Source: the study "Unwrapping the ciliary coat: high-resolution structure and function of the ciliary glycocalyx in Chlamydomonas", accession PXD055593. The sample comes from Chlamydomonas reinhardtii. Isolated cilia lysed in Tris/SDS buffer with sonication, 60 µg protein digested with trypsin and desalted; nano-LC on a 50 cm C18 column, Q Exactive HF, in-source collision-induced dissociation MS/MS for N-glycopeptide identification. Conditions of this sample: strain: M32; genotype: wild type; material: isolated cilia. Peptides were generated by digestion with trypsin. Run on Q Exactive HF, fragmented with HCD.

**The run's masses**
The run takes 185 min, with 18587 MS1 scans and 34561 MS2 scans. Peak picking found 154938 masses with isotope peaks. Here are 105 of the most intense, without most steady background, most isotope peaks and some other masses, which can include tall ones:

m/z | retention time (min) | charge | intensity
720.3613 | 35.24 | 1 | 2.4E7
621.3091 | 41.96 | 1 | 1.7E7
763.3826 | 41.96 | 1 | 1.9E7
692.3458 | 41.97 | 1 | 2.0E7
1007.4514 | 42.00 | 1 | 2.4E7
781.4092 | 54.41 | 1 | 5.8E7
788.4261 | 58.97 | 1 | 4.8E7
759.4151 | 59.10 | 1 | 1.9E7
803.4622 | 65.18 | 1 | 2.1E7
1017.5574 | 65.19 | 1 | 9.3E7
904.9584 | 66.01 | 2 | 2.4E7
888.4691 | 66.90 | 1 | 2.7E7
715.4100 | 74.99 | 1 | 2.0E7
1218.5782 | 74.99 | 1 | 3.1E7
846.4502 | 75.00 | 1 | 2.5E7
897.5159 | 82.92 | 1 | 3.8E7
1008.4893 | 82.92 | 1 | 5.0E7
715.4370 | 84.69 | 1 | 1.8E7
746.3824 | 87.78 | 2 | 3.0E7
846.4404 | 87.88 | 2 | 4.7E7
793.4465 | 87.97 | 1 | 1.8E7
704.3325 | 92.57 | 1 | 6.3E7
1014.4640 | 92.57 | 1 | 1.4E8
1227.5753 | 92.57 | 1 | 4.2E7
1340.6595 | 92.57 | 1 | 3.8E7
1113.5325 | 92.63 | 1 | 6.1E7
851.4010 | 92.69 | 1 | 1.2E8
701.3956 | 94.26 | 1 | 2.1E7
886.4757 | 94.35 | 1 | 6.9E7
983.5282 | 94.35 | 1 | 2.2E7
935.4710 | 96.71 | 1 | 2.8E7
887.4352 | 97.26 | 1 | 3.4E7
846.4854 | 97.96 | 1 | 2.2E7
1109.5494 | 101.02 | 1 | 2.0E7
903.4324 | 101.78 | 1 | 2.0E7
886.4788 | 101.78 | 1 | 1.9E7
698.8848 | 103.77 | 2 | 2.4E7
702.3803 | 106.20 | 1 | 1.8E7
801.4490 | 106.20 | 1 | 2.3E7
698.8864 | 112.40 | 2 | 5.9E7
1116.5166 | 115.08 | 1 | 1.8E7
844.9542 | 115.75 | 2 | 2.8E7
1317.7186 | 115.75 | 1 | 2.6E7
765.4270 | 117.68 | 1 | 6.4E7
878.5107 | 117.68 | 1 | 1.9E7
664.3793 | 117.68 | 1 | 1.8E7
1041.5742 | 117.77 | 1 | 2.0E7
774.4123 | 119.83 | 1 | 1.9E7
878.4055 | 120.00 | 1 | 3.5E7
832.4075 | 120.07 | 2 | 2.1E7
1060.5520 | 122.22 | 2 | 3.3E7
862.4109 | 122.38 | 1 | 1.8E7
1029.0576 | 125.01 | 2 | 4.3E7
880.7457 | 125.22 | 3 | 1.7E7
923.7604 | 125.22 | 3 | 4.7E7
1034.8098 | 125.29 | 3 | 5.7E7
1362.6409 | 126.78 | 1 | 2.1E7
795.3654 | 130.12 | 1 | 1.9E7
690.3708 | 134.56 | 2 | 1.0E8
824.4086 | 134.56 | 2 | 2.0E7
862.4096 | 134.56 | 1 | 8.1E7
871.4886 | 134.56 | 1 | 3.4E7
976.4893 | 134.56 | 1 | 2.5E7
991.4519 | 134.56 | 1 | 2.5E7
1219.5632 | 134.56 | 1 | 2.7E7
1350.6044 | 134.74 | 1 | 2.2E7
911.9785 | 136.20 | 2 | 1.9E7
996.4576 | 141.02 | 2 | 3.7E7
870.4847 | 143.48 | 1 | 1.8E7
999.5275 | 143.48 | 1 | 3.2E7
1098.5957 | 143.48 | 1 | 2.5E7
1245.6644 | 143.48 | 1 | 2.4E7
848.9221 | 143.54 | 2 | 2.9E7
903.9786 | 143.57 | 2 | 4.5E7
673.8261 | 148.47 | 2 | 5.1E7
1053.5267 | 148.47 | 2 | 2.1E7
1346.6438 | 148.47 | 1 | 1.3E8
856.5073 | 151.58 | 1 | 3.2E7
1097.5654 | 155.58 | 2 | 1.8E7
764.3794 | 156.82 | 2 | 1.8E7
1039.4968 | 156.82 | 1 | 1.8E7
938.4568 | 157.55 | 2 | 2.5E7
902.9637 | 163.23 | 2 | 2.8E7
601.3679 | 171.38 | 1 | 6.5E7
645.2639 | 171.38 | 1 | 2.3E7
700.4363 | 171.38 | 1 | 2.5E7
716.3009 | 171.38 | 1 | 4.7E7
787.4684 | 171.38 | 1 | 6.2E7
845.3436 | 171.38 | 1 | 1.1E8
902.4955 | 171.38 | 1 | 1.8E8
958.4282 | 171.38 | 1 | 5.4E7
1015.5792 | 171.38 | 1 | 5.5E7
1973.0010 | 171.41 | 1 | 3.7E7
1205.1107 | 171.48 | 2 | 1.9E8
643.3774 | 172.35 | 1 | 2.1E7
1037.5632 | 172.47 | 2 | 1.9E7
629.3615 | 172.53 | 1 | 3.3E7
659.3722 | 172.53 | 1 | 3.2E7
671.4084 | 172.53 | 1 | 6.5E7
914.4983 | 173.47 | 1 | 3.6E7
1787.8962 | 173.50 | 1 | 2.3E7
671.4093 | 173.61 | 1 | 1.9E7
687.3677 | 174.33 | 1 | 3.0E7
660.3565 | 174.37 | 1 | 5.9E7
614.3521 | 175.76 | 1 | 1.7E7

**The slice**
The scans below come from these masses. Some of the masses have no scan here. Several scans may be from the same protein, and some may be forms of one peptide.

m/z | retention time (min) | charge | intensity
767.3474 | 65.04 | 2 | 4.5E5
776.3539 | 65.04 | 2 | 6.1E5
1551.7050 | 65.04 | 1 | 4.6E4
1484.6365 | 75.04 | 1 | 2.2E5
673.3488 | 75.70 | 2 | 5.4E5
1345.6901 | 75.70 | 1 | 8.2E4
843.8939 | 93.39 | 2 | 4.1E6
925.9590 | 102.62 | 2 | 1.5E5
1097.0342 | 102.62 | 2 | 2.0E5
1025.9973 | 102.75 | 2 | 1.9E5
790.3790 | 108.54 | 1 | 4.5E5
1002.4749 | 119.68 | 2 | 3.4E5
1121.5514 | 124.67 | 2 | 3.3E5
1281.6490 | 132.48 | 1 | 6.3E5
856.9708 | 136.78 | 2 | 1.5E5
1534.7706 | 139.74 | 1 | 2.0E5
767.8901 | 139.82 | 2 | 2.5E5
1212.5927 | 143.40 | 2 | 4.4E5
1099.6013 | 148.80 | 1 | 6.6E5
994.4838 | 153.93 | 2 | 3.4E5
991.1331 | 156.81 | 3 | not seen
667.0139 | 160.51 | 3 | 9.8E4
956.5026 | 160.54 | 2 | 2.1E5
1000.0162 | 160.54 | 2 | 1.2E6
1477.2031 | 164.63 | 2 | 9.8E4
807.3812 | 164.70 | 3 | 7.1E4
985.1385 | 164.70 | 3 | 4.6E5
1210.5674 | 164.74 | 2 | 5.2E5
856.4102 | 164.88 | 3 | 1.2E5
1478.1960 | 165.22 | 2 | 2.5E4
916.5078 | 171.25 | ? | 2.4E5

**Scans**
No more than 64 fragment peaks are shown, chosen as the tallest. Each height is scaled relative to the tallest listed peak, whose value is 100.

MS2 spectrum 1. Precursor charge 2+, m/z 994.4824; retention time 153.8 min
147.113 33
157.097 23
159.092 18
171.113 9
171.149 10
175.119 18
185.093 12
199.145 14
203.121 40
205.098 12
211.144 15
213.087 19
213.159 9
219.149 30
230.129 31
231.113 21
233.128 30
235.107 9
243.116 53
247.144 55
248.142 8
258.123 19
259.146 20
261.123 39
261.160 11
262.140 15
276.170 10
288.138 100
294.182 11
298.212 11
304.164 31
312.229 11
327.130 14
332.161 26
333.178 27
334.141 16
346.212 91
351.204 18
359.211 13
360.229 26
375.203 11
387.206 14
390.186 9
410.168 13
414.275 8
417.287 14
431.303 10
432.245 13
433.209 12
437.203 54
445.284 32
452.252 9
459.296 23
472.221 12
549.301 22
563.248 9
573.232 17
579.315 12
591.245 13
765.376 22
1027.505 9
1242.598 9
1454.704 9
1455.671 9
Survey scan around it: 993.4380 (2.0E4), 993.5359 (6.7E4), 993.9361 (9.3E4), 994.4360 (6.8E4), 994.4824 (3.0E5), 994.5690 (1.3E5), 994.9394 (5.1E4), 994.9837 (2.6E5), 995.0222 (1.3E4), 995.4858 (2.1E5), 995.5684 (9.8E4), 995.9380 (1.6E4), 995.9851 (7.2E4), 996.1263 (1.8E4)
First choice: GVMVFPDGGTYVGEFVADK
Reliability: confident, 99%
Protein: Flagellar radial spoke protein 1 (RSP1, Q27YU0)
Fragment ions: 288.14 is b3, 147.11 is y1, 333.18 is y3, 157.10 is b2, 765.38 is y7, 334.14 is GEF internal, 262.14 is y2, 327.13 is PDGG internal, 387.21 is b4, 591.25 is PDGGTY internal, 359.21 is a4, 432.25 is y4, 579.32 is y5, 433.21 is VGEF internal, 1027.51 is y9, 1242.60 is y12

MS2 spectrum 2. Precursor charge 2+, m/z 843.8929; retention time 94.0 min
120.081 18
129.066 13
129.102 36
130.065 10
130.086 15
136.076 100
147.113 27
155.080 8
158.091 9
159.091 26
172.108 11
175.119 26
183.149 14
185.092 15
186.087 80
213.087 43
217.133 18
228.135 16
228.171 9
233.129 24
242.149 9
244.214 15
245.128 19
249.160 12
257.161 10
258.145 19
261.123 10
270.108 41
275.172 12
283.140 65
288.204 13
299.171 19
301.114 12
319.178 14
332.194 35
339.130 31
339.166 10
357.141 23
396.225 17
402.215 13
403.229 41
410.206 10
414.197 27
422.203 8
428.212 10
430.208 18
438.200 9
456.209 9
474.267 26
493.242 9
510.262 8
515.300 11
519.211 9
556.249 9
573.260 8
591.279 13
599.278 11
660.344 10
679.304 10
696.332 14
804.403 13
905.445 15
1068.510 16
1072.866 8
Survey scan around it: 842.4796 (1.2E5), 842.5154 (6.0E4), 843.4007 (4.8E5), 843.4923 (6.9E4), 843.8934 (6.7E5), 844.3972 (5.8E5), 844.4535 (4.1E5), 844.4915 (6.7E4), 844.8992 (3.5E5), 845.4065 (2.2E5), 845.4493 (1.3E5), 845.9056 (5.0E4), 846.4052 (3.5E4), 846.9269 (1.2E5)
First choice: YPDGSVYTGSWAAGQK
Reliability: confident, 99%
Protein: Flagellar radial spoke protein 1 (RSP1, Q27YU0)
Fragment ions: 136.08 is imm(Y), 270.11 is PDG internal, 403.23 is y4, 129.10 is y1-H2O, 332.19 is y3, 147.11 is y1, 474.27 is y5, 159.09 is imm(W), 233.13 is a2, 357.14 is PDGS internal, 258.15 is y2-NH3, 1068.51 is y10, 130.09 is y1-NH3, 905.45 is y9, 804.40 is y8, 275.17 is y2, 257.16 is y2-H2O, 660.34 is y6, 261.12 is b2, 456.21 is PDGSV internal

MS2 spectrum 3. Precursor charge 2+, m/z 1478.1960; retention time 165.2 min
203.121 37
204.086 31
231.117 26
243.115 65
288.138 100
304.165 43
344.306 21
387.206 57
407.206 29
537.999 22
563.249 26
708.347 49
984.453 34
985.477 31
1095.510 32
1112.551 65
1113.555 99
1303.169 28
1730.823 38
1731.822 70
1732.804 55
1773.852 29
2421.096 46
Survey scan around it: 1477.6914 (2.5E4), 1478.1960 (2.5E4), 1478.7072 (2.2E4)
First choice: GVMVFPDGGTYVGEFVADKFEGQGQYR isolated at M+2
Reliability: tentative, 60%
Protein: Flagellar radial spoke protein 1 (RSP1, Q27YU0), if the peptide is right
Fragment ions: 288.14 is b3, 1113.56 is y9+i, 1731.82 is y15+i, 1112.55 is y9, 387.21 is b4, 708.35 is y6, 1730.82 is y15, 984.45 is y8, 1095.51 is y9-NH3, 985.48 is b19^2

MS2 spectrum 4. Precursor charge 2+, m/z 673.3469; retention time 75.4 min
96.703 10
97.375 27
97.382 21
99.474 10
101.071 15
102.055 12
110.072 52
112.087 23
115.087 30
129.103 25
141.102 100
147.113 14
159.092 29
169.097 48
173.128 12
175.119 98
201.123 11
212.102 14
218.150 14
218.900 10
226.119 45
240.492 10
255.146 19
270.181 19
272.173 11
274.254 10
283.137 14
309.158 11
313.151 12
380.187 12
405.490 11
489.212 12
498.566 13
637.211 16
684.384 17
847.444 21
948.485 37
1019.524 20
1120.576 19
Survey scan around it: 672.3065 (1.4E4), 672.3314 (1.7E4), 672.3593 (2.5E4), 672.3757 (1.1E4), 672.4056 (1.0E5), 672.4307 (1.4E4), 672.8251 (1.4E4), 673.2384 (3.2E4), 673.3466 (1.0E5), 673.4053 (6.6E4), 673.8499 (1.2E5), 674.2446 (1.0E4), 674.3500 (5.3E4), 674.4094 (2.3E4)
First choice: PAGTATYTLTGHR
Reliability: confident, 99%
Protein: Flagellar radial spoke protein 1 (RSP1, Q27YU0)
Fragment ions: 141.10 is a2, 175.12 is y1, 110.07 is imm(H), 169.10 is b2, 226.12 is b3, 948.49 is y8, 112.09 is imm(R-NH3), 847.44 is y7, 1019.52 is y9, 1120.58 is y10, 684.38 is y6, 380.19 is b5-H2O, 309.16 is b4-H2O

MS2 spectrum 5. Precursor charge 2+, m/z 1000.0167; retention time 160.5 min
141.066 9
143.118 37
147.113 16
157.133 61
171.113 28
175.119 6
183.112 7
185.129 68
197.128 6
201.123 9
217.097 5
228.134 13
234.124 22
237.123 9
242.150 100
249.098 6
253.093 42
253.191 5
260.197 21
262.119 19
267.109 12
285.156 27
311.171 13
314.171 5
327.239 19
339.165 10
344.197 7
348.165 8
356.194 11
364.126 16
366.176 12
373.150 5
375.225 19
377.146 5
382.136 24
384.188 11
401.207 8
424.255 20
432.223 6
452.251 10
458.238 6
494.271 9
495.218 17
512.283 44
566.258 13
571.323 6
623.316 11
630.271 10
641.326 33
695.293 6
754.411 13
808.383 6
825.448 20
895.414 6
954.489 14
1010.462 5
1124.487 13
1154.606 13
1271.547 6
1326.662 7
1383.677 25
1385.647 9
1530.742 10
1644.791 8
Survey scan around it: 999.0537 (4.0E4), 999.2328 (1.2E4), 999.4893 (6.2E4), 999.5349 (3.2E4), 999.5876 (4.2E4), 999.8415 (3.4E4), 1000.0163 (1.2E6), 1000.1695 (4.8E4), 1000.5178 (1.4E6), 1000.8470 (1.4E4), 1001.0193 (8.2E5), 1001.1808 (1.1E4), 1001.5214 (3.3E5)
First choice: ALGLNFGGDSLEAIEHDLK
Reliability: confident, 99%
Protein: Flagellar radial spoke protein 1 (RSP1, Q27YU0)
Fragment ions: 242.15 is b3, 185.13 is b2, 157.13 is a2, 512.28 is y4, 253.09 is HD internal, 143.12 is LG-CO internal, 641.33 is y5, 171.11 is LG internal, 285.16 is GLN internal, 1383.68 is y13, 382.14 is EHD internal, 234.12 is NF-CO internal, 260.20 is y2, 825.45 is y7, 375.23 is y3, 262.12 is NF internal, 495.22 is IEHD internal, 147.11 is y1, 364.13 is EHD-H2O internal, 954.49 is y8, 754.41 is y6, 1154.61 is y10, 228.13 is LN internal, 267.11 is EH internal, 366.18 is HDL internal, 623.32 is y5-H2O, 1530.74 is y14, 452.25 is b5-NH3, 494.27 is y4-H2O, 201.12 is SL internal, 1644.79 is y15, 183.11 is SL-H2O internal, 1326.66 is y12, 249.10 is EH-H2O internal, 432.22 is GLNF internal, 377.15 is FGGD internal, 314.17 is LEA internal

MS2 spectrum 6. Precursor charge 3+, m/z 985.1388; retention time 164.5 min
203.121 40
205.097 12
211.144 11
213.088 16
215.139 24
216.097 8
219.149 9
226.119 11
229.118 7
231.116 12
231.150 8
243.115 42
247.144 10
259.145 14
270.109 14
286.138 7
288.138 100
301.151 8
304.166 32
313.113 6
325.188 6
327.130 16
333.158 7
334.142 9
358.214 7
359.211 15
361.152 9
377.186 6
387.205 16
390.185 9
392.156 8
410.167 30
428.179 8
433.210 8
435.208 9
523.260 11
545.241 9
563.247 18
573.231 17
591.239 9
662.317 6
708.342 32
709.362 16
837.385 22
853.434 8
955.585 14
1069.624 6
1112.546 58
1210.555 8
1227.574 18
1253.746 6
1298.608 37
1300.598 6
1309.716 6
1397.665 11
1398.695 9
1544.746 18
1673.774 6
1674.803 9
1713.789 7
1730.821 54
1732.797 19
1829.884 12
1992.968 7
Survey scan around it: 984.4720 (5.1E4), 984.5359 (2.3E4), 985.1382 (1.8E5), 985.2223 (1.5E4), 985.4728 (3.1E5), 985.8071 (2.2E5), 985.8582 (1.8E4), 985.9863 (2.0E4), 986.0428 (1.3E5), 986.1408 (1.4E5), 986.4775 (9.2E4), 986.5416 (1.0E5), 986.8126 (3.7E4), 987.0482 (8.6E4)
Against scan 1, this peptide measures about 965.44 Da heavier. Recurring here: that scan's b3 and b4. Moved by the same mass: scan 1's y1 to 1112.55 (y9 here), y2 to 1227.57 (y10 here), y3 to 1298.61 (y11 here), y4 to 1397.67 (y12 here), y5 to 1544.75 (y13 here).
First choice: GVMVFPDGGTYVGEFVADKFEGQGQYR
Reliability: confident, 99%
Protein: Flagellar radial spoke protein 1 (RSP1, Q27YU0)
Fragment ions: 288.14 is b3, 1112.55 is y9, 1730.82 is y15, 203.12 is VM-CO internal, 1298.61 is y11, 708.34 is y6, 837.39 is y7, 1227.57 is y10, 1544.75 is y13, 387.21 is b4, 327.13 is PDGG internal, 213.09 is PD internal, 359.21 is a4, 270.11 is PDG internal, 1829.88 is y16, 231.12 is VM internal, 523.26 is y4, 1397.67 is y12, 247.14 is VF internal, 334.14 is GEF internal, 591.24 is PDGGTY internal, 219.15 is VF-CO internal, 428.18 is PDGGT internal, 1210.56 is y22^2, 433.21 is VGEF internal, 216.10 is GGT internal, 1713.79 is y15-NH3, 286.14 is VGE internal, 1673.77 is y14

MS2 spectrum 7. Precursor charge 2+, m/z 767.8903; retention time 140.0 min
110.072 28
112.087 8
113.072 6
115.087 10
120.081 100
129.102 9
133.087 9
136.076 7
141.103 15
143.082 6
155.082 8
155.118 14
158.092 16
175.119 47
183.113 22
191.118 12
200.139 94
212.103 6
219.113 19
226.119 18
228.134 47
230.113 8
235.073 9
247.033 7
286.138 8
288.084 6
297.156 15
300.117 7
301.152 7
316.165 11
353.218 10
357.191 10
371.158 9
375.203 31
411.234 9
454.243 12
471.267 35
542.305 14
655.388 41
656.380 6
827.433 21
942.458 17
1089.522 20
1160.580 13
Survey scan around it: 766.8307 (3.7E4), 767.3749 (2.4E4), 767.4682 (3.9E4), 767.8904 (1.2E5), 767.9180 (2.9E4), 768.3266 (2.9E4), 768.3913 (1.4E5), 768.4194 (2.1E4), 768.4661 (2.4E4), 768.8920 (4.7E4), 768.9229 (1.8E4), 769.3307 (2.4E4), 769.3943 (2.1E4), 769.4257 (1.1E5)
First choice: NLFAFDGDLAPGAAR
Reliability: confident, 99%
Protein: Flagellar radial spoke protein 1 (RSP1, Q27YU0)
Fragment ions: 120.08 is imm(F), 200.14 is a2, 228.13 is b2, 175.12 is y1, 655.39 is y7, 471.27 is y5, 375.20 is b3, 827.43 is y9, 1089.52 is y11, 219.11 is FA internal, 226.12 is APG internal, 942.46 is y10, 158.09 is y1-NH3, 297.16 is APGA internal, 542.31 is y6, 1160.58 is y12, 454.24 is y5-NH3, 191.12 is FA-CO internal, 357.19 is b3-H2O, 115.09 is AA-CO internal, 155.08 is PG internal, 112.09 is imm(R-NH3), 286.14 is GDL internal, 143.08 is AA internal, 288.08 is DGD internal

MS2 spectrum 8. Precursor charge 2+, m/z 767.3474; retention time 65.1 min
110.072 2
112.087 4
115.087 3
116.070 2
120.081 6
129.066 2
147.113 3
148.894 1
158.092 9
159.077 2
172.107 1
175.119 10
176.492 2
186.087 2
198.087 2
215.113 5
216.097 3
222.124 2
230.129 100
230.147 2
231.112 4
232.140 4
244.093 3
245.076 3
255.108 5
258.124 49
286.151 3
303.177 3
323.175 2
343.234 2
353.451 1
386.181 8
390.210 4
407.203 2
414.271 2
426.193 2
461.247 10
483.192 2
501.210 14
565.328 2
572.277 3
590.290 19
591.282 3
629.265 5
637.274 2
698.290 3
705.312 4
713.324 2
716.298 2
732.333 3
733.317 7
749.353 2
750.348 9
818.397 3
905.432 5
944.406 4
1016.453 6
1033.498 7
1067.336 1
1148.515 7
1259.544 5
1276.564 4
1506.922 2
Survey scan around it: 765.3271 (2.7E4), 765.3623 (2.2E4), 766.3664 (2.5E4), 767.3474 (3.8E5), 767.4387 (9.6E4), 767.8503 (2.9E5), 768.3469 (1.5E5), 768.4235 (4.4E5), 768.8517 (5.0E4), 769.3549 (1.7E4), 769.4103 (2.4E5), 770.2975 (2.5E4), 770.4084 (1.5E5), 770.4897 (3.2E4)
First choice: no confident match

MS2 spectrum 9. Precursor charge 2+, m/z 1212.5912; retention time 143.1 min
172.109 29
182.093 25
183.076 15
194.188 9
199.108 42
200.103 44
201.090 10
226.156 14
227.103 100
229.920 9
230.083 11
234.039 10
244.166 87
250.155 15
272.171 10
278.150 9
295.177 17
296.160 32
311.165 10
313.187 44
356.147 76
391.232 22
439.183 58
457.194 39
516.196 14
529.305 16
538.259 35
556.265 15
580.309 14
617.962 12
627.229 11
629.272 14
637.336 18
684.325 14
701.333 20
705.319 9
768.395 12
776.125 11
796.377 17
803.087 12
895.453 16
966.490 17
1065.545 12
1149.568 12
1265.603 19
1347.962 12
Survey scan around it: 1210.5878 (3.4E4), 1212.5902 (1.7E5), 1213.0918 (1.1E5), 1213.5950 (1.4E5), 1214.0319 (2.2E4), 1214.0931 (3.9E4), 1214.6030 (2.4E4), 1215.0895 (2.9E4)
First choice: QALPEETVQVEGDDVIYM(+15.99)FPK
Reliability: fairly confident, 90%
Protein: Flagellar radial spoke protein 1 (RSP1, Q27YU0)
Fragment ions: 244.17 is y2, 356.15 is PEE internal, 200.10 is b2, 313.19 is b3, 457.19 is PEET internal, 296.16 is b3-NH3, 172.11 is a2, 182.09 is b2-H2O, 391.23 is y3, 701.33 is y5, 1265.60 is y11-CH4SO, 637.34 is y5-CH4SO, 295.18 is b3-H2O, 556.27 is PEETV internal, 183.08 is b2-NH3, 226.16 is y2-H2O, 684.33 is PEETVQ internal

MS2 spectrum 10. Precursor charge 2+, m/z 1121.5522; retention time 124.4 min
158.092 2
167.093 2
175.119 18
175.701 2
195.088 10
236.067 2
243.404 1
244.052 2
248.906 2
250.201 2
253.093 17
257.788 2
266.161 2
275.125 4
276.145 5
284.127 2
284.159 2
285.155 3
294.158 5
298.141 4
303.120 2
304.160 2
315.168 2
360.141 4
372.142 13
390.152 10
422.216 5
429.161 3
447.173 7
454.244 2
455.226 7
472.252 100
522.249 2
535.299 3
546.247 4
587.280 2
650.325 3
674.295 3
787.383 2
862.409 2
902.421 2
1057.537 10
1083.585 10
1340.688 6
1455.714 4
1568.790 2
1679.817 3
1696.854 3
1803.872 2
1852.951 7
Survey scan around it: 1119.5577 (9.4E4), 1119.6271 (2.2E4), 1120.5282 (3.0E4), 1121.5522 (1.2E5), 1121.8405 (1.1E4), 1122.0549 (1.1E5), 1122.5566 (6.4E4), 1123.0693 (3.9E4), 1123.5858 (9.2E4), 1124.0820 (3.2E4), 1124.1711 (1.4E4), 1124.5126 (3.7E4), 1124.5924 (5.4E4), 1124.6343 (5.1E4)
First choice: DHHGVQLDAADAIQAIDPAER
Reliability: confident, 99%
Protein: Flagellar radial spoke protein 1 (RSP1, Q27YU0)
Fragment ions: 472.25 is y4, 175.12 is y1, 253.09 is b2, 372.14 is b3-H2O, 195.09 is HG internal, 390.15 is b3, 1083.59 is y10, 1852.95 is y18, 455.23 is y4-NH3, 447.17 is b4, 1340.69 is y13, 294.16 is HGV internal, 422.22 is HGVQ internal, 275.13 is HH internal, 298.14 is PAE internal, 1455.71 is y14, 546.25 is b5, 674.30 is b6, 1679.82 is y16-NH3, 1696.85 is y16, 429.16 is b4-H2O, 285.16 is GVQ internal, 587.28 is y5, 454.24 is y4-H2O, 1568.79 is y15, 902.42 is b8, 787.38 is b7, 304.16 is y2, 167.09 is HG-CO internal, 158.09 is y1-NH3

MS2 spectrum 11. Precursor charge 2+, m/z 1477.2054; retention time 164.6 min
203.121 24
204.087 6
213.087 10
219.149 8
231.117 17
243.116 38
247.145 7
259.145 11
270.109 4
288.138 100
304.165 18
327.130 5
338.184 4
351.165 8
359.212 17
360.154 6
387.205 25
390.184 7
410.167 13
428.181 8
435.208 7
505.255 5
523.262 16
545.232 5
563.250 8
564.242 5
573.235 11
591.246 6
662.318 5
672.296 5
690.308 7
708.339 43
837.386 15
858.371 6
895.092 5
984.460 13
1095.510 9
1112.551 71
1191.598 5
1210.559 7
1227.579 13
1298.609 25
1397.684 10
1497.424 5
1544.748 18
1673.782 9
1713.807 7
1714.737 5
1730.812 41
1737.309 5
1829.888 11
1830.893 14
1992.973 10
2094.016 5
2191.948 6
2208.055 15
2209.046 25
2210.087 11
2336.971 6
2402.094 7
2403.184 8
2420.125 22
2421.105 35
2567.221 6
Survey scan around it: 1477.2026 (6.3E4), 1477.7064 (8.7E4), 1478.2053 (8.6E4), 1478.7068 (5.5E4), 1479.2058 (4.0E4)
Same neutral mass as scan 6, in a different charge state and at about the same time. Shared peaks include scan 6's y10, y11, y12, y13, y14, y15, y16 and y22^2.
First choice: GVMVFPDGGTYVGEFVADKFEGQGQYR
Reliability: confident, 99%
Protein: Flagellar radial spoke protein 1 (RSP1, Q27YU0)
Fragment ions: 288.14 is b3, 1112.55 is y9, 708.34 is y6, 1730.81 is y15, 387.21 is b4, 2209.05 is y20+i, 1298.61 is y11, 203.12 is VM-CO internal, 2420.13 is y22, 1544.75 is y13, 231.12 is VM internal, 359.21 is a4, 523.26 is y4, 837.39 is y7, 2208.06 is y20, 1830.89 is y16+i, 1227.58 is y10, 984.46 is y8, 1829.89 is y16, 1397.68 is y12, 213.09 is PD internal, 1992.97 is y17, 1095.51 is y9-NH3, 1673.78 is y14, 428.18 is PDGGT internal, 219.15 is VF-CO internal, 247.15 is VF internal, 1713.81 is y15-NH3, 1210.56 is y22^2, 2402.09 is y22-H2O, 2567.22 is y23, 591.25 is PDGGTY internal, 360.15 is FPD internal, 327.13 is PDGG internal, 2094.02 is y18, 505.26 is y4-H2O, 270.11 is PDG internal, 338.18 is y2

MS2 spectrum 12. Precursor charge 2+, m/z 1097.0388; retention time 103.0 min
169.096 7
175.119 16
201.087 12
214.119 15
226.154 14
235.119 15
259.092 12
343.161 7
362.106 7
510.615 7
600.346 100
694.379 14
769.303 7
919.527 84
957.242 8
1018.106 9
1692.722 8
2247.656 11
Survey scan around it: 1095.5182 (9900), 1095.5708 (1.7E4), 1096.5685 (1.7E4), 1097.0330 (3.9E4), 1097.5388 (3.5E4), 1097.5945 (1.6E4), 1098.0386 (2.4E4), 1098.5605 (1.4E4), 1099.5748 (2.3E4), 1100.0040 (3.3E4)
First choice: AAAEESGEEITADPKPHVWR
Reliability: fairly confident, 90%
Protein: Flagellar radial spoke protein 1 (RSP1, Q27YU0)
Fragment ions: 919.53 is y7, 175.12 is y1, 214.12 is b3, 694.38 is y5, 343.16 is b4

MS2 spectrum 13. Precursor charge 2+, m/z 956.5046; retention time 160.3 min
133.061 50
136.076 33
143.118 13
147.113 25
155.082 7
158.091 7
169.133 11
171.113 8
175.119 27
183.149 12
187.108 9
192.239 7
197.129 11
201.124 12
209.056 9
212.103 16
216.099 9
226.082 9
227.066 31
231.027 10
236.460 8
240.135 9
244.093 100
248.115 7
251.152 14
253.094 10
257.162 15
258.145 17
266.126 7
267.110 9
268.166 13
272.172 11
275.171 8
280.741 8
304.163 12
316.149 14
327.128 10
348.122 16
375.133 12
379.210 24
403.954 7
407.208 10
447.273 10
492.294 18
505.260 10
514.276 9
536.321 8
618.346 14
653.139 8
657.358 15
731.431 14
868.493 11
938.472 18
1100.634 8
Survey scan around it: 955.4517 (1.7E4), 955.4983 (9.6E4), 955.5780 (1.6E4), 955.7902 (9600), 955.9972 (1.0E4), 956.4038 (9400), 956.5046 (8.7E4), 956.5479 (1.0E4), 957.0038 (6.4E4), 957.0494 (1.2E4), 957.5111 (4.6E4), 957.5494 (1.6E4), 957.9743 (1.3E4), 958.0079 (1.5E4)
First choice: DQMTDVIIQHLITEQK
Reliability: confident, 99%
Protein: Intraflagellar transport protein 122 homolog (IFT122, H9CTG6)
Fragment ions: 244.09 is b2, 227.07 is b2-NH3, 147.11 is y1, 379.21 is IQH internal, 492.29 is IIQH internal, 258.15 is y2-NH3, 348.12 is MTD internal, 257.16 is y2-H2O, 618.35 is y5, 731.43 is y6, 316.15 is TDV internal, 375.13 is b3, 868.49 is y7, 505.26 is y4, 226.08 is b2-H2O, 216.10 is a2, 275.17 is y2

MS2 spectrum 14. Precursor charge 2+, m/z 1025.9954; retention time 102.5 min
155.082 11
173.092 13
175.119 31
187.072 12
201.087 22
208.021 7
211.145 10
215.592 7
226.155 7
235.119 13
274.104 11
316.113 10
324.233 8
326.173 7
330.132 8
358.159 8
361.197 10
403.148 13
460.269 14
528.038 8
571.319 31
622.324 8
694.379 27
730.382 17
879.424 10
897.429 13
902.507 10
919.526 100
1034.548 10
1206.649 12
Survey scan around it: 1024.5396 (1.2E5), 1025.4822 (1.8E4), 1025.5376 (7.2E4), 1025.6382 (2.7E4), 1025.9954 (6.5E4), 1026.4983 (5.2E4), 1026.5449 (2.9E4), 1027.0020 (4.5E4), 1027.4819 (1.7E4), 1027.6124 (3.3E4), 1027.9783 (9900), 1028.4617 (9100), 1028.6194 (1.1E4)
Compared with scan 12, this peptide measures about 142.09 Da lighter. The peaks in common include scan 12's y1, y5 and y7.
First choice: AEESGEEITADPKPHVWR
Reliability: confident, 99%
Protein: Flagellar radial spoke protein 1 (RSP1, Q27YU0)
Fragment ions: 919.53 is y7, 175.12 is y1, 694.38 is y5, 201.09 is b2, 460.27 is y3, 235.12 is PH internal, 403.15 is EESG internal, 173.09 is a2, 1206.65 is y10, 187.07 is GE internal, 274.10 is ESG internal, 361.20 is y2, 316.11 is GEE internal, 902.51 is y7-NH3, 1034.55 is y8, 330.13 is b3, 226.16 is PK internal

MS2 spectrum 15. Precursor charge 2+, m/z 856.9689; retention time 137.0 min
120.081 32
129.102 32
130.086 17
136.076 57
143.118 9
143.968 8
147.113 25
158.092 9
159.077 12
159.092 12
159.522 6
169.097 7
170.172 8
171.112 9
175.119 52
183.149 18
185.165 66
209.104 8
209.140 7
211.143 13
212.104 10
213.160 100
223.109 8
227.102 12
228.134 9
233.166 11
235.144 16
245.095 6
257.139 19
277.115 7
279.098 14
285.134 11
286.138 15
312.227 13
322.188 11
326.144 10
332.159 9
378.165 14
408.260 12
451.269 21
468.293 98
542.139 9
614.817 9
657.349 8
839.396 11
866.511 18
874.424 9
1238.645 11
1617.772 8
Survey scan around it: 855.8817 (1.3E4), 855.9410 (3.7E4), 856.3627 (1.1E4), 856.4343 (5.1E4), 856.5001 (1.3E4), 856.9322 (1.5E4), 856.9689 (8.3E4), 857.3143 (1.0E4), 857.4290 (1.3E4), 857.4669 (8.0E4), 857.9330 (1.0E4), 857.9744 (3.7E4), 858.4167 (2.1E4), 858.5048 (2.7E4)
First choice: VLVYDAADGDLLHALK
Reliability: fairly confident, 90%
Protein: Intraflagellar transport protein 122 homolog (IFT122, H9CTG6)
Fragment ions: 213.16 is b2, 468.29 is y4, 185.17 is a2, 136.08 is imm(Y), 129.10 is y1-H2O, 147.11 is y1, 451.27 is y4-NH3, 866.51 is y8, 130.09 is y1-NH3, 286.14 is GDL internal, 279.10 is YD internal, 378.17 is VYD internal, 312.23 is b3, 1238.65 is y12, 322.19 is LHA internal, 209.10 is HA internal

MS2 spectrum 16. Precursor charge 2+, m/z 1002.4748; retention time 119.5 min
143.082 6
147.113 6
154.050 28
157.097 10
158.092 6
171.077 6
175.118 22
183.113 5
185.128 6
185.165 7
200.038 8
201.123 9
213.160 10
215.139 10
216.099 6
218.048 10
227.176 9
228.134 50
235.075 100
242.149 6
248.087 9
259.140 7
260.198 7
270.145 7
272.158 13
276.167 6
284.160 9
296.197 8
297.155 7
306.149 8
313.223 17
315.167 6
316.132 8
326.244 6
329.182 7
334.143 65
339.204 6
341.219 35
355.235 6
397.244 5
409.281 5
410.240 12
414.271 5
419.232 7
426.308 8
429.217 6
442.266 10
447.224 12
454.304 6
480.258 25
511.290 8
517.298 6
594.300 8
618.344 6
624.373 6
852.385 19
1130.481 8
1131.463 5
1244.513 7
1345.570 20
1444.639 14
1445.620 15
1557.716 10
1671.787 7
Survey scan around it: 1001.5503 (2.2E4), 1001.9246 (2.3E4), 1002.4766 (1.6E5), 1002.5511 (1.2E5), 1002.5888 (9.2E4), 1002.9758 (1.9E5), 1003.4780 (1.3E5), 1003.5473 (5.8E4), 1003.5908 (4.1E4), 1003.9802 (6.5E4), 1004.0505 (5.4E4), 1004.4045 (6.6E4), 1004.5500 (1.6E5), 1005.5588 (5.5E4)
First choice: SM(+15.99)VLLVTNYDEENGFTR
Reliability: confident, 99%
Protein: Flagellar radial spoke protein 1 (RSP1, Q27YU0)
Fragment ions: 235.08 is b2, 334.14 is b3, 480.26 is y4, 175.12 is y1, 1345.57 is y11, 852.39 is y7, 1444.64 is y12, 447.22 is b4, 1557.72 is y13, 213.16 is VL internal, 227.18 is LL internal, 201.12 is VT internal, 594.30 is y5, 306.15 is a3, 316.13 is b3-H2O, 1130.48 is y9, 419.23 is a4, 1244.51 is y10, 270.15 is b3-CH4SO, 259.14 is y2-NH3, 185.17 is VL-CO internal, 297.16 is VTN-H2O internal, 216.10 is TN internal, 429.22 is b4-H2O, 326.24 is VLL internal, 315.17 is VTN internal, 276.17 is y2, 171.08 is b2-CH4SO, 158.09 is y1-NH3, 183.11 is VT-H2O internal

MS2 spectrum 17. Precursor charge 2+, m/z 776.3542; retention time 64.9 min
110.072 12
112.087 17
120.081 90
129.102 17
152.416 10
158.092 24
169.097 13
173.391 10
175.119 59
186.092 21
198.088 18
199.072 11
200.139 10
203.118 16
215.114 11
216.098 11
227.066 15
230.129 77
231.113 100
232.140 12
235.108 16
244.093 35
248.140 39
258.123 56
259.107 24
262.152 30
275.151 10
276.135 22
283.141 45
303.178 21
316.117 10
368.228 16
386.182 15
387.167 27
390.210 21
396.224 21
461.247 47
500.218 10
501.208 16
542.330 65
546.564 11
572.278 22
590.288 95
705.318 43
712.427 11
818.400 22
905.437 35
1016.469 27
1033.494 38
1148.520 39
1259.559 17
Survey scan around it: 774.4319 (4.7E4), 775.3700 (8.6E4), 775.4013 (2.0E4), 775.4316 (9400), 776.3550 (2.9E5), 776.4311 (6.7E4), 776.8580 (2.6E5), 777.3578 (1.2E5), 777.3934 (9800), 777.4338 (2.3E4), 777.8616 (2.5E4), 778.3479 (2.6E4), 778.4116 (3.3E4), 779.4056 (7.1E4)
First choice: QFQDQSLDEASAGR
Reliability: confident, 99%
Protein: Flagellar radial spoke protein 1 (RSP1, Q27YU0)
Fragment ions: 590.29 is y6, 120.08 is imm(F), 175.12 is y1, 258.12 is b2-H2O, 461.25 is y5, 705.32 is y7, 248.14 is a2, 1148.52 is y11, 1033.49 is y10, 244.09 is QD internal, 905.44 is y9, 387.17 is b3-NH3, 1016.47 is y10-NH3, 158.09 is y1-NH3, 259.11 is b2-NH3, 572.28 is y6-H2O, 818.40 is y8, 276.14 is b2, 390.21 is y4, 303.18 is y3, 198.09 is QS-H2O internal, 1259.56 is y12-NH3, 112.09 is imm(R-NH3), 501.21 is b4-H2O, 386.18 is b3-H2O, 232.14 is y2, 216.10 is QS internal, 215.11 is y2-NH3, 316.12 is DEA internal

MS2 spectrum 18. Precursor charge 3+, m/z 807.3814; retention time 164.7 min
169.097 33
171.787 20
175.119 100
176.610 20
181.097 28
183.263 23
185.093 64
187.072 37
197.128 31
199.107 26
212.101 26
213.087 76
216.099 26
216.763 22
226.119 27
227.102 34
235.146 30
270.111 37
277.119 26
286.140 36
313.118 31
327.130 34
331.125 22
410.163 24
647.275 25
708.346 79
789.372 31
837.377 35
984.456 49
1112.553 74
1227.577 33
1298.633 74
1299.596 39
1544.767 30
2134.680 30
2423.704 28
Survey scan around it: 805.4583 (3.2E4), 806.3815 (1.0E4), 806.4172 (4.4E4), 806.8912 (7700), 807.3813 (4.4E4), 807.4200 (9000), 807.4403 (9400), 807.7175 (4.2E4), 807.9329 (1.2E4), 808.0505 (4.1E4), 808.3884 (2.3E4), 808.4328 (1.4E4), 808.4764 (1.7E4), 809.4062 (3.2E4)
Relative to scan 6, the neutral mass is about 533.27 Da lighter. The two peak together, so the shorter may have broken off the longer in the ion source. Recurring here: that scan's y6, y9, y10 and y13.
First choice: PDGGTYVGEFVADKFEGQGQYR
Reliability: confident, 99%
Protein: Flagellar radial spoke protein 1 (RSP1, Q27YU0)
Fragment ions: 175.12 is y1, 708.35 is y6, 213.09 is b2, 1112.55 is y9, 185.09 is a2, 984.46 is y8, 270.11 is b3, 187.07 is GE internal, 286.14 is VGE internal, 327.13 is b4, 1227.58 is y10, 1544.77 is y13, 216.10 is GGT internal, 277.12 is EF internal, 410.16 is b5-H2O, 331.13 is DGGT internal

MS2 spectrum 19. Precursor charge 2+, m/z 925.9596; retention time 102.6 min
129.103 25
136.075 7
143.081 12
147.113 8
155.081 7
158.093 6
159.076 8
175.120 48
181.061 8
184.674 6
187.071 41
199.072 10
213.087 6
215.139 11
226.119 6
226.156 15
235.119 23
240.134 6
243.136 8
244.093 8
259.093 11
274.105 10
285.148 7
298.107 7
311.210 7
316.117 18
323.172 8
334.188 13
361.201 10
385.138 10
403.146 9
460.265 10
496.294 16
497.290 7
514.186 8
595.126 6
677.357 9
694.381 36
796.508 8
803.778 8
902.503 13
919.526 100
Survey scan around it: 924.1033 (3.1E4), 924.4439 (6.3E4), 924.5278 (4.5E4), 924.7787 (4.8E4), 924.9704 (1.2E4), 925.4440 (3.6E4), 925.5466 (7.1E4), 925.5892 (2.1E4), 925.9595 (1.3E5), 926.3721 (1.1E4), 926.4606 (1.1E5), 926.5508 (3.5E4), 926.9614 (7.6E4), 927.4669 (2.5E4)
Compared with scan 14, this peptide measures about 200.07 Da lighter. Recurring here: that scan's y1, y2, y3, y5 and y7.
First choice: ESGEEITADPKPHVWR
Reliability: fairly confident, 90%
Protein: Flagellar radial spoke protein 1 (RSP1, Q27YU0)
Fragment ions: 919.53 is y7, 175.12 is y1, 187.07 is GE internal, 694.38 is y5, 235.12 is PH internal, 316.12 is GEE internal, 226.16 is PK internal, 334.19 is PHV internal, 902.50 is y7-NH3, 215.14 is IT internal, 259.09 is EE internal, 361.20 is y2, 385.14 is b4-H2O, 199.07 is b2-H2O, 274.11 is b3, 460.27 is y3, 403.15 is b4, 677.36 is y5-NH3, 243.14 is EI internal, 514.19 is b5-H2O, 159.08 is GE-CO internal, 298.11 is GEE-H2O internal, 158.09 is y1-NH3, 213.09 is DP internal

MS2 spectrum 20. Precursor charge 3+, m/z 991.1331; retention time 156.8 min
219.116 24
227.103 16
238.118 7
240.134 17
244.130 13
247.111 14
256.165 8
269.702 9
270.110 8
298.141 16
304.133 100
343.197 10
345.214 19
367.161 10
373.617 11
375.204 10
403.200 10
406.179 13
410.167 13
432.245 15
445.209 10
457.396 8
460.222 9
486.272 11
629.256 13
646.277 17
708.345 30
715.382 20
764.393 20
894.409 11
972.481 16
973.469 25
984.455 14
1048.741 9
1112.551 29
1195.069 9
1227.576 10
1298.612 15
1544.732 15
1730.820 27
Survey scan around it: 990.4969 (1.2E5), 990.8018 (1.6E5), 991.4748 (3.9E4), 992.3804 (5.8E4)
First choice: GVM(+15.99)VFPDGGTYVGEFVADKFEGQGQYR isolated at M+2
Reliability: fairly confident, 90%
Protein: Flagellar radial spoke protein 1 (RSP1, Q27YU0)
Fragment ions: 304.13 is b3, 708.35 is y6, 1112.55 is y9, 1730.82 is y15, 240.13 is b3-CH4SO, 1298.61 is y11, 1544.73 is y13, 984.46 is y8, 486.27 is b5-CH4SO, 375.20 is a4, 403.20 is b4, 1227.58 is y10, 270.11 is PDG internal

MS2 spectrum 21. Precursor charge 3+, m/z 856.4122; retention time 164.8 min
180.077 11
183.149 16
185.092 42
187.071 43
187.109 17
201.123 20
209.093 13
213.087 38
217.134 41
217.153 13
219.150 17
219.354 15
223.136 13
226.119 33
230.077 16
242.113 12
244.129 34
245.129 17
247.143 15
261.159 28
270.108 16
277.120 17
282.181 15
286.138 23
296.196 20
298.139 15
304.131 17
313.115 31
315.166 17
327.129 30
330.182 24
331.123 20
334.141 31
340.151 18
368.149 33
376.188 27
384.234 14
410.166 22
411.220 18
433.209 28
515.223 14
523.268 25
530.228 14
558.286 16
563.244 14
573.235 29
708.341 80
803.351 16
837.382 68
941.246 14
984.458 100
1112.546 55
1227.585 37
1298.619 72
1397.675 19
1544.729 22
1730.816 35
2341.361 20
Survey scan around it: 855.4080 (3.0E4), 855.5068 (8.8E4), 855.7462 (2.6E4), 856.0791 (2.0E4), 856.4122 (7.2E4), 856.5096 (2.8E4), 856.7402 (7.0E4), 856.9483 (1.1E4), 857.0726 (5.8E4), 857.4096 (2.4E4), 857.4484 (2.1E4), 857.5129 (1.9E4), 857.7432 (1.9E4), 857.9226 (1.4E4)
Relative to scan 18, this peptide measures about 147.09 Da heavier. Recurring here: scan 18's y6, y8, y9 and y10.
First choice: FPDGGTYVGEFVADKFEGQGQYR
Reliability: fairly confident, 90%
Protein: Flagellar radial spoke protein 1 (RSP1, Q27YU0)
Fragment ions: 984.46 is y8, 708.34 is y6, 1298.62 is y11, 837.38 is b8, 1112.55 is y9, 217.13 is a2, 1227.59 is y10, 1730.82 is b16, 334.14 is GEF internal, 327.13 is PDGG internal, 433.21 is VGEF internal, 376.19 is EFV internal, 523.27 is y4, 286.14 is VGE internal, 1544.73 is y13, 1397.68 is y12, 315.17 is ADK internal, 245.13 is b2, 270.11 is PDG internal, 230.08 is DGG internal

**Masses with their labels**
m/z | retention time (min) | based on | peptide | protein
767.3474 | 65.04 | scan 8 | unknown | -
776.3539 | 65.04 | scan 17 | QFQDQSLDEASAGR | RSP1
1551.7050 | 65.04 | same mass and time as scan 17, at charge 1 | QFQDQSLDEASAGR | RSP1
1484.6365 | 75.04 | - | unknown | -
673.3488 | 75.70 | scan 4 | PAGTATYTLTGHR | RSP1
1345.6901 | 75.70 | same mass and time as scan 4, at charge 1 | PAGTATYTLTGHR | RSP1
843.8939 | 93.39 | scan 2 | YPDGSVYTGSWAAGQK | RSP1
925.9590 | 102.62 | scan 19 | ESGEEITADPKPHVWR | RSP1
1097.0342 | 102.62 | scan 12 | AAAEESGEEITADPKPHVWR | RSP1
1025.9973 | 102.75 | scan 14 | AEESGEEITADPKPHVWR | RSP1
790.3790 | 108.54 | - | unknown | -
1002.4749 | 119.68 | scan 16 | SM(+15.99)VLLVTNYDEENGFTR | RSP1
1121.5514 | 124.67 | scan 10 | DHHGVQLDAADAIQAIDPAER | RSP1
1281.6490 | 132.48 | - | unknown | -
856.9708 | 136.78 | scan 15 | VLVYDAADGDLLHALK | IFT122
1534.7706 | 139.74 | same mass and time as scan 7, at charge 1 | NLFAFDGDLAPGAAR | RSP1
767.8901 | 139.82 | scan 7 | NLFAFDGDLAPGAAR | RSP1
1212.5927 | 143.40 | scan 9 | QALPEETVQVEGDDVIYM(+15.99)FPK | RSP1
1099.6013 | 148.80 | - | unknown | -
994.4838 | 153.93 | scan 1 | GVMVFPDGGTYVGEFVADK | RSP1
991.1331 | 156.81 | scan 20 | GVM(+15.99)VFPDGGTYVGEFVADKFEGQGQYR isolated at M+2 | RSP1
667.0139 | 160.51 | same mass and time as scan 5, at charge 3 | ALGLNFGGDSLEAIEHDLK | RSP1
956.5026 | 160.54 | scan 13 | DQMTDVIIQHLITEQK | IFT122
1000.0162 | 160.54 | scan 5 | ALGLNFGGDSLEAIEHDLK | RSP1
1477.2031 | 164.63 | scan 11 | GVMVFPDGGTYVGEFVADKFEGQGQYR | RSP1
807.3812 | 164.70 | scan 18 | PDGGTYVGEFVADKFEGQGQYR | RSP1
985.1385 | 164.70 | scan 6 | GVMVFPDGGTYVGEFVADKFEGQGQYR | RSP1
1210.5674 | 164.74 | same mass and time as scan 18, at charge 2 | PDGGTYVGEFVADKFEGQGQYR | RSP1
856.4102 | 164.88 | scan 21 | FPDGGTYVGEFVADKFEGQGQYR | RSP1
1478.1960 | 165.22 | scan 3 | GVMVFPDGGTYVGEFVADKFEGQGQYR isolated at M+2 (uncertain) | RSP1, if the peptide is right
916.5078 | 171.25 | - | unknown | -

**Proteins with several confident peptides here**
- Scans 1, 2, 4, 5, 6, 7, 9, 10, 11, 12, 14, 16, 17, 18, 19, 20 and 21: 15 peptides of Flagellar radial spoke protein 1 (RSP1, Q27YU0). These scans cover residues 67-87, 193-213, 219-232, 368-384, 507-526, 529-562, 613-655 and 700-712 of its 814 residues. Scan 3 may belong here too.
- Scans 13 and 15: 2 peptides of Intraflagellar transport protein 122 homolog (IFT122, H9CTG6). These scans cover residues 41-56 and 308-323 of its 1239 residues.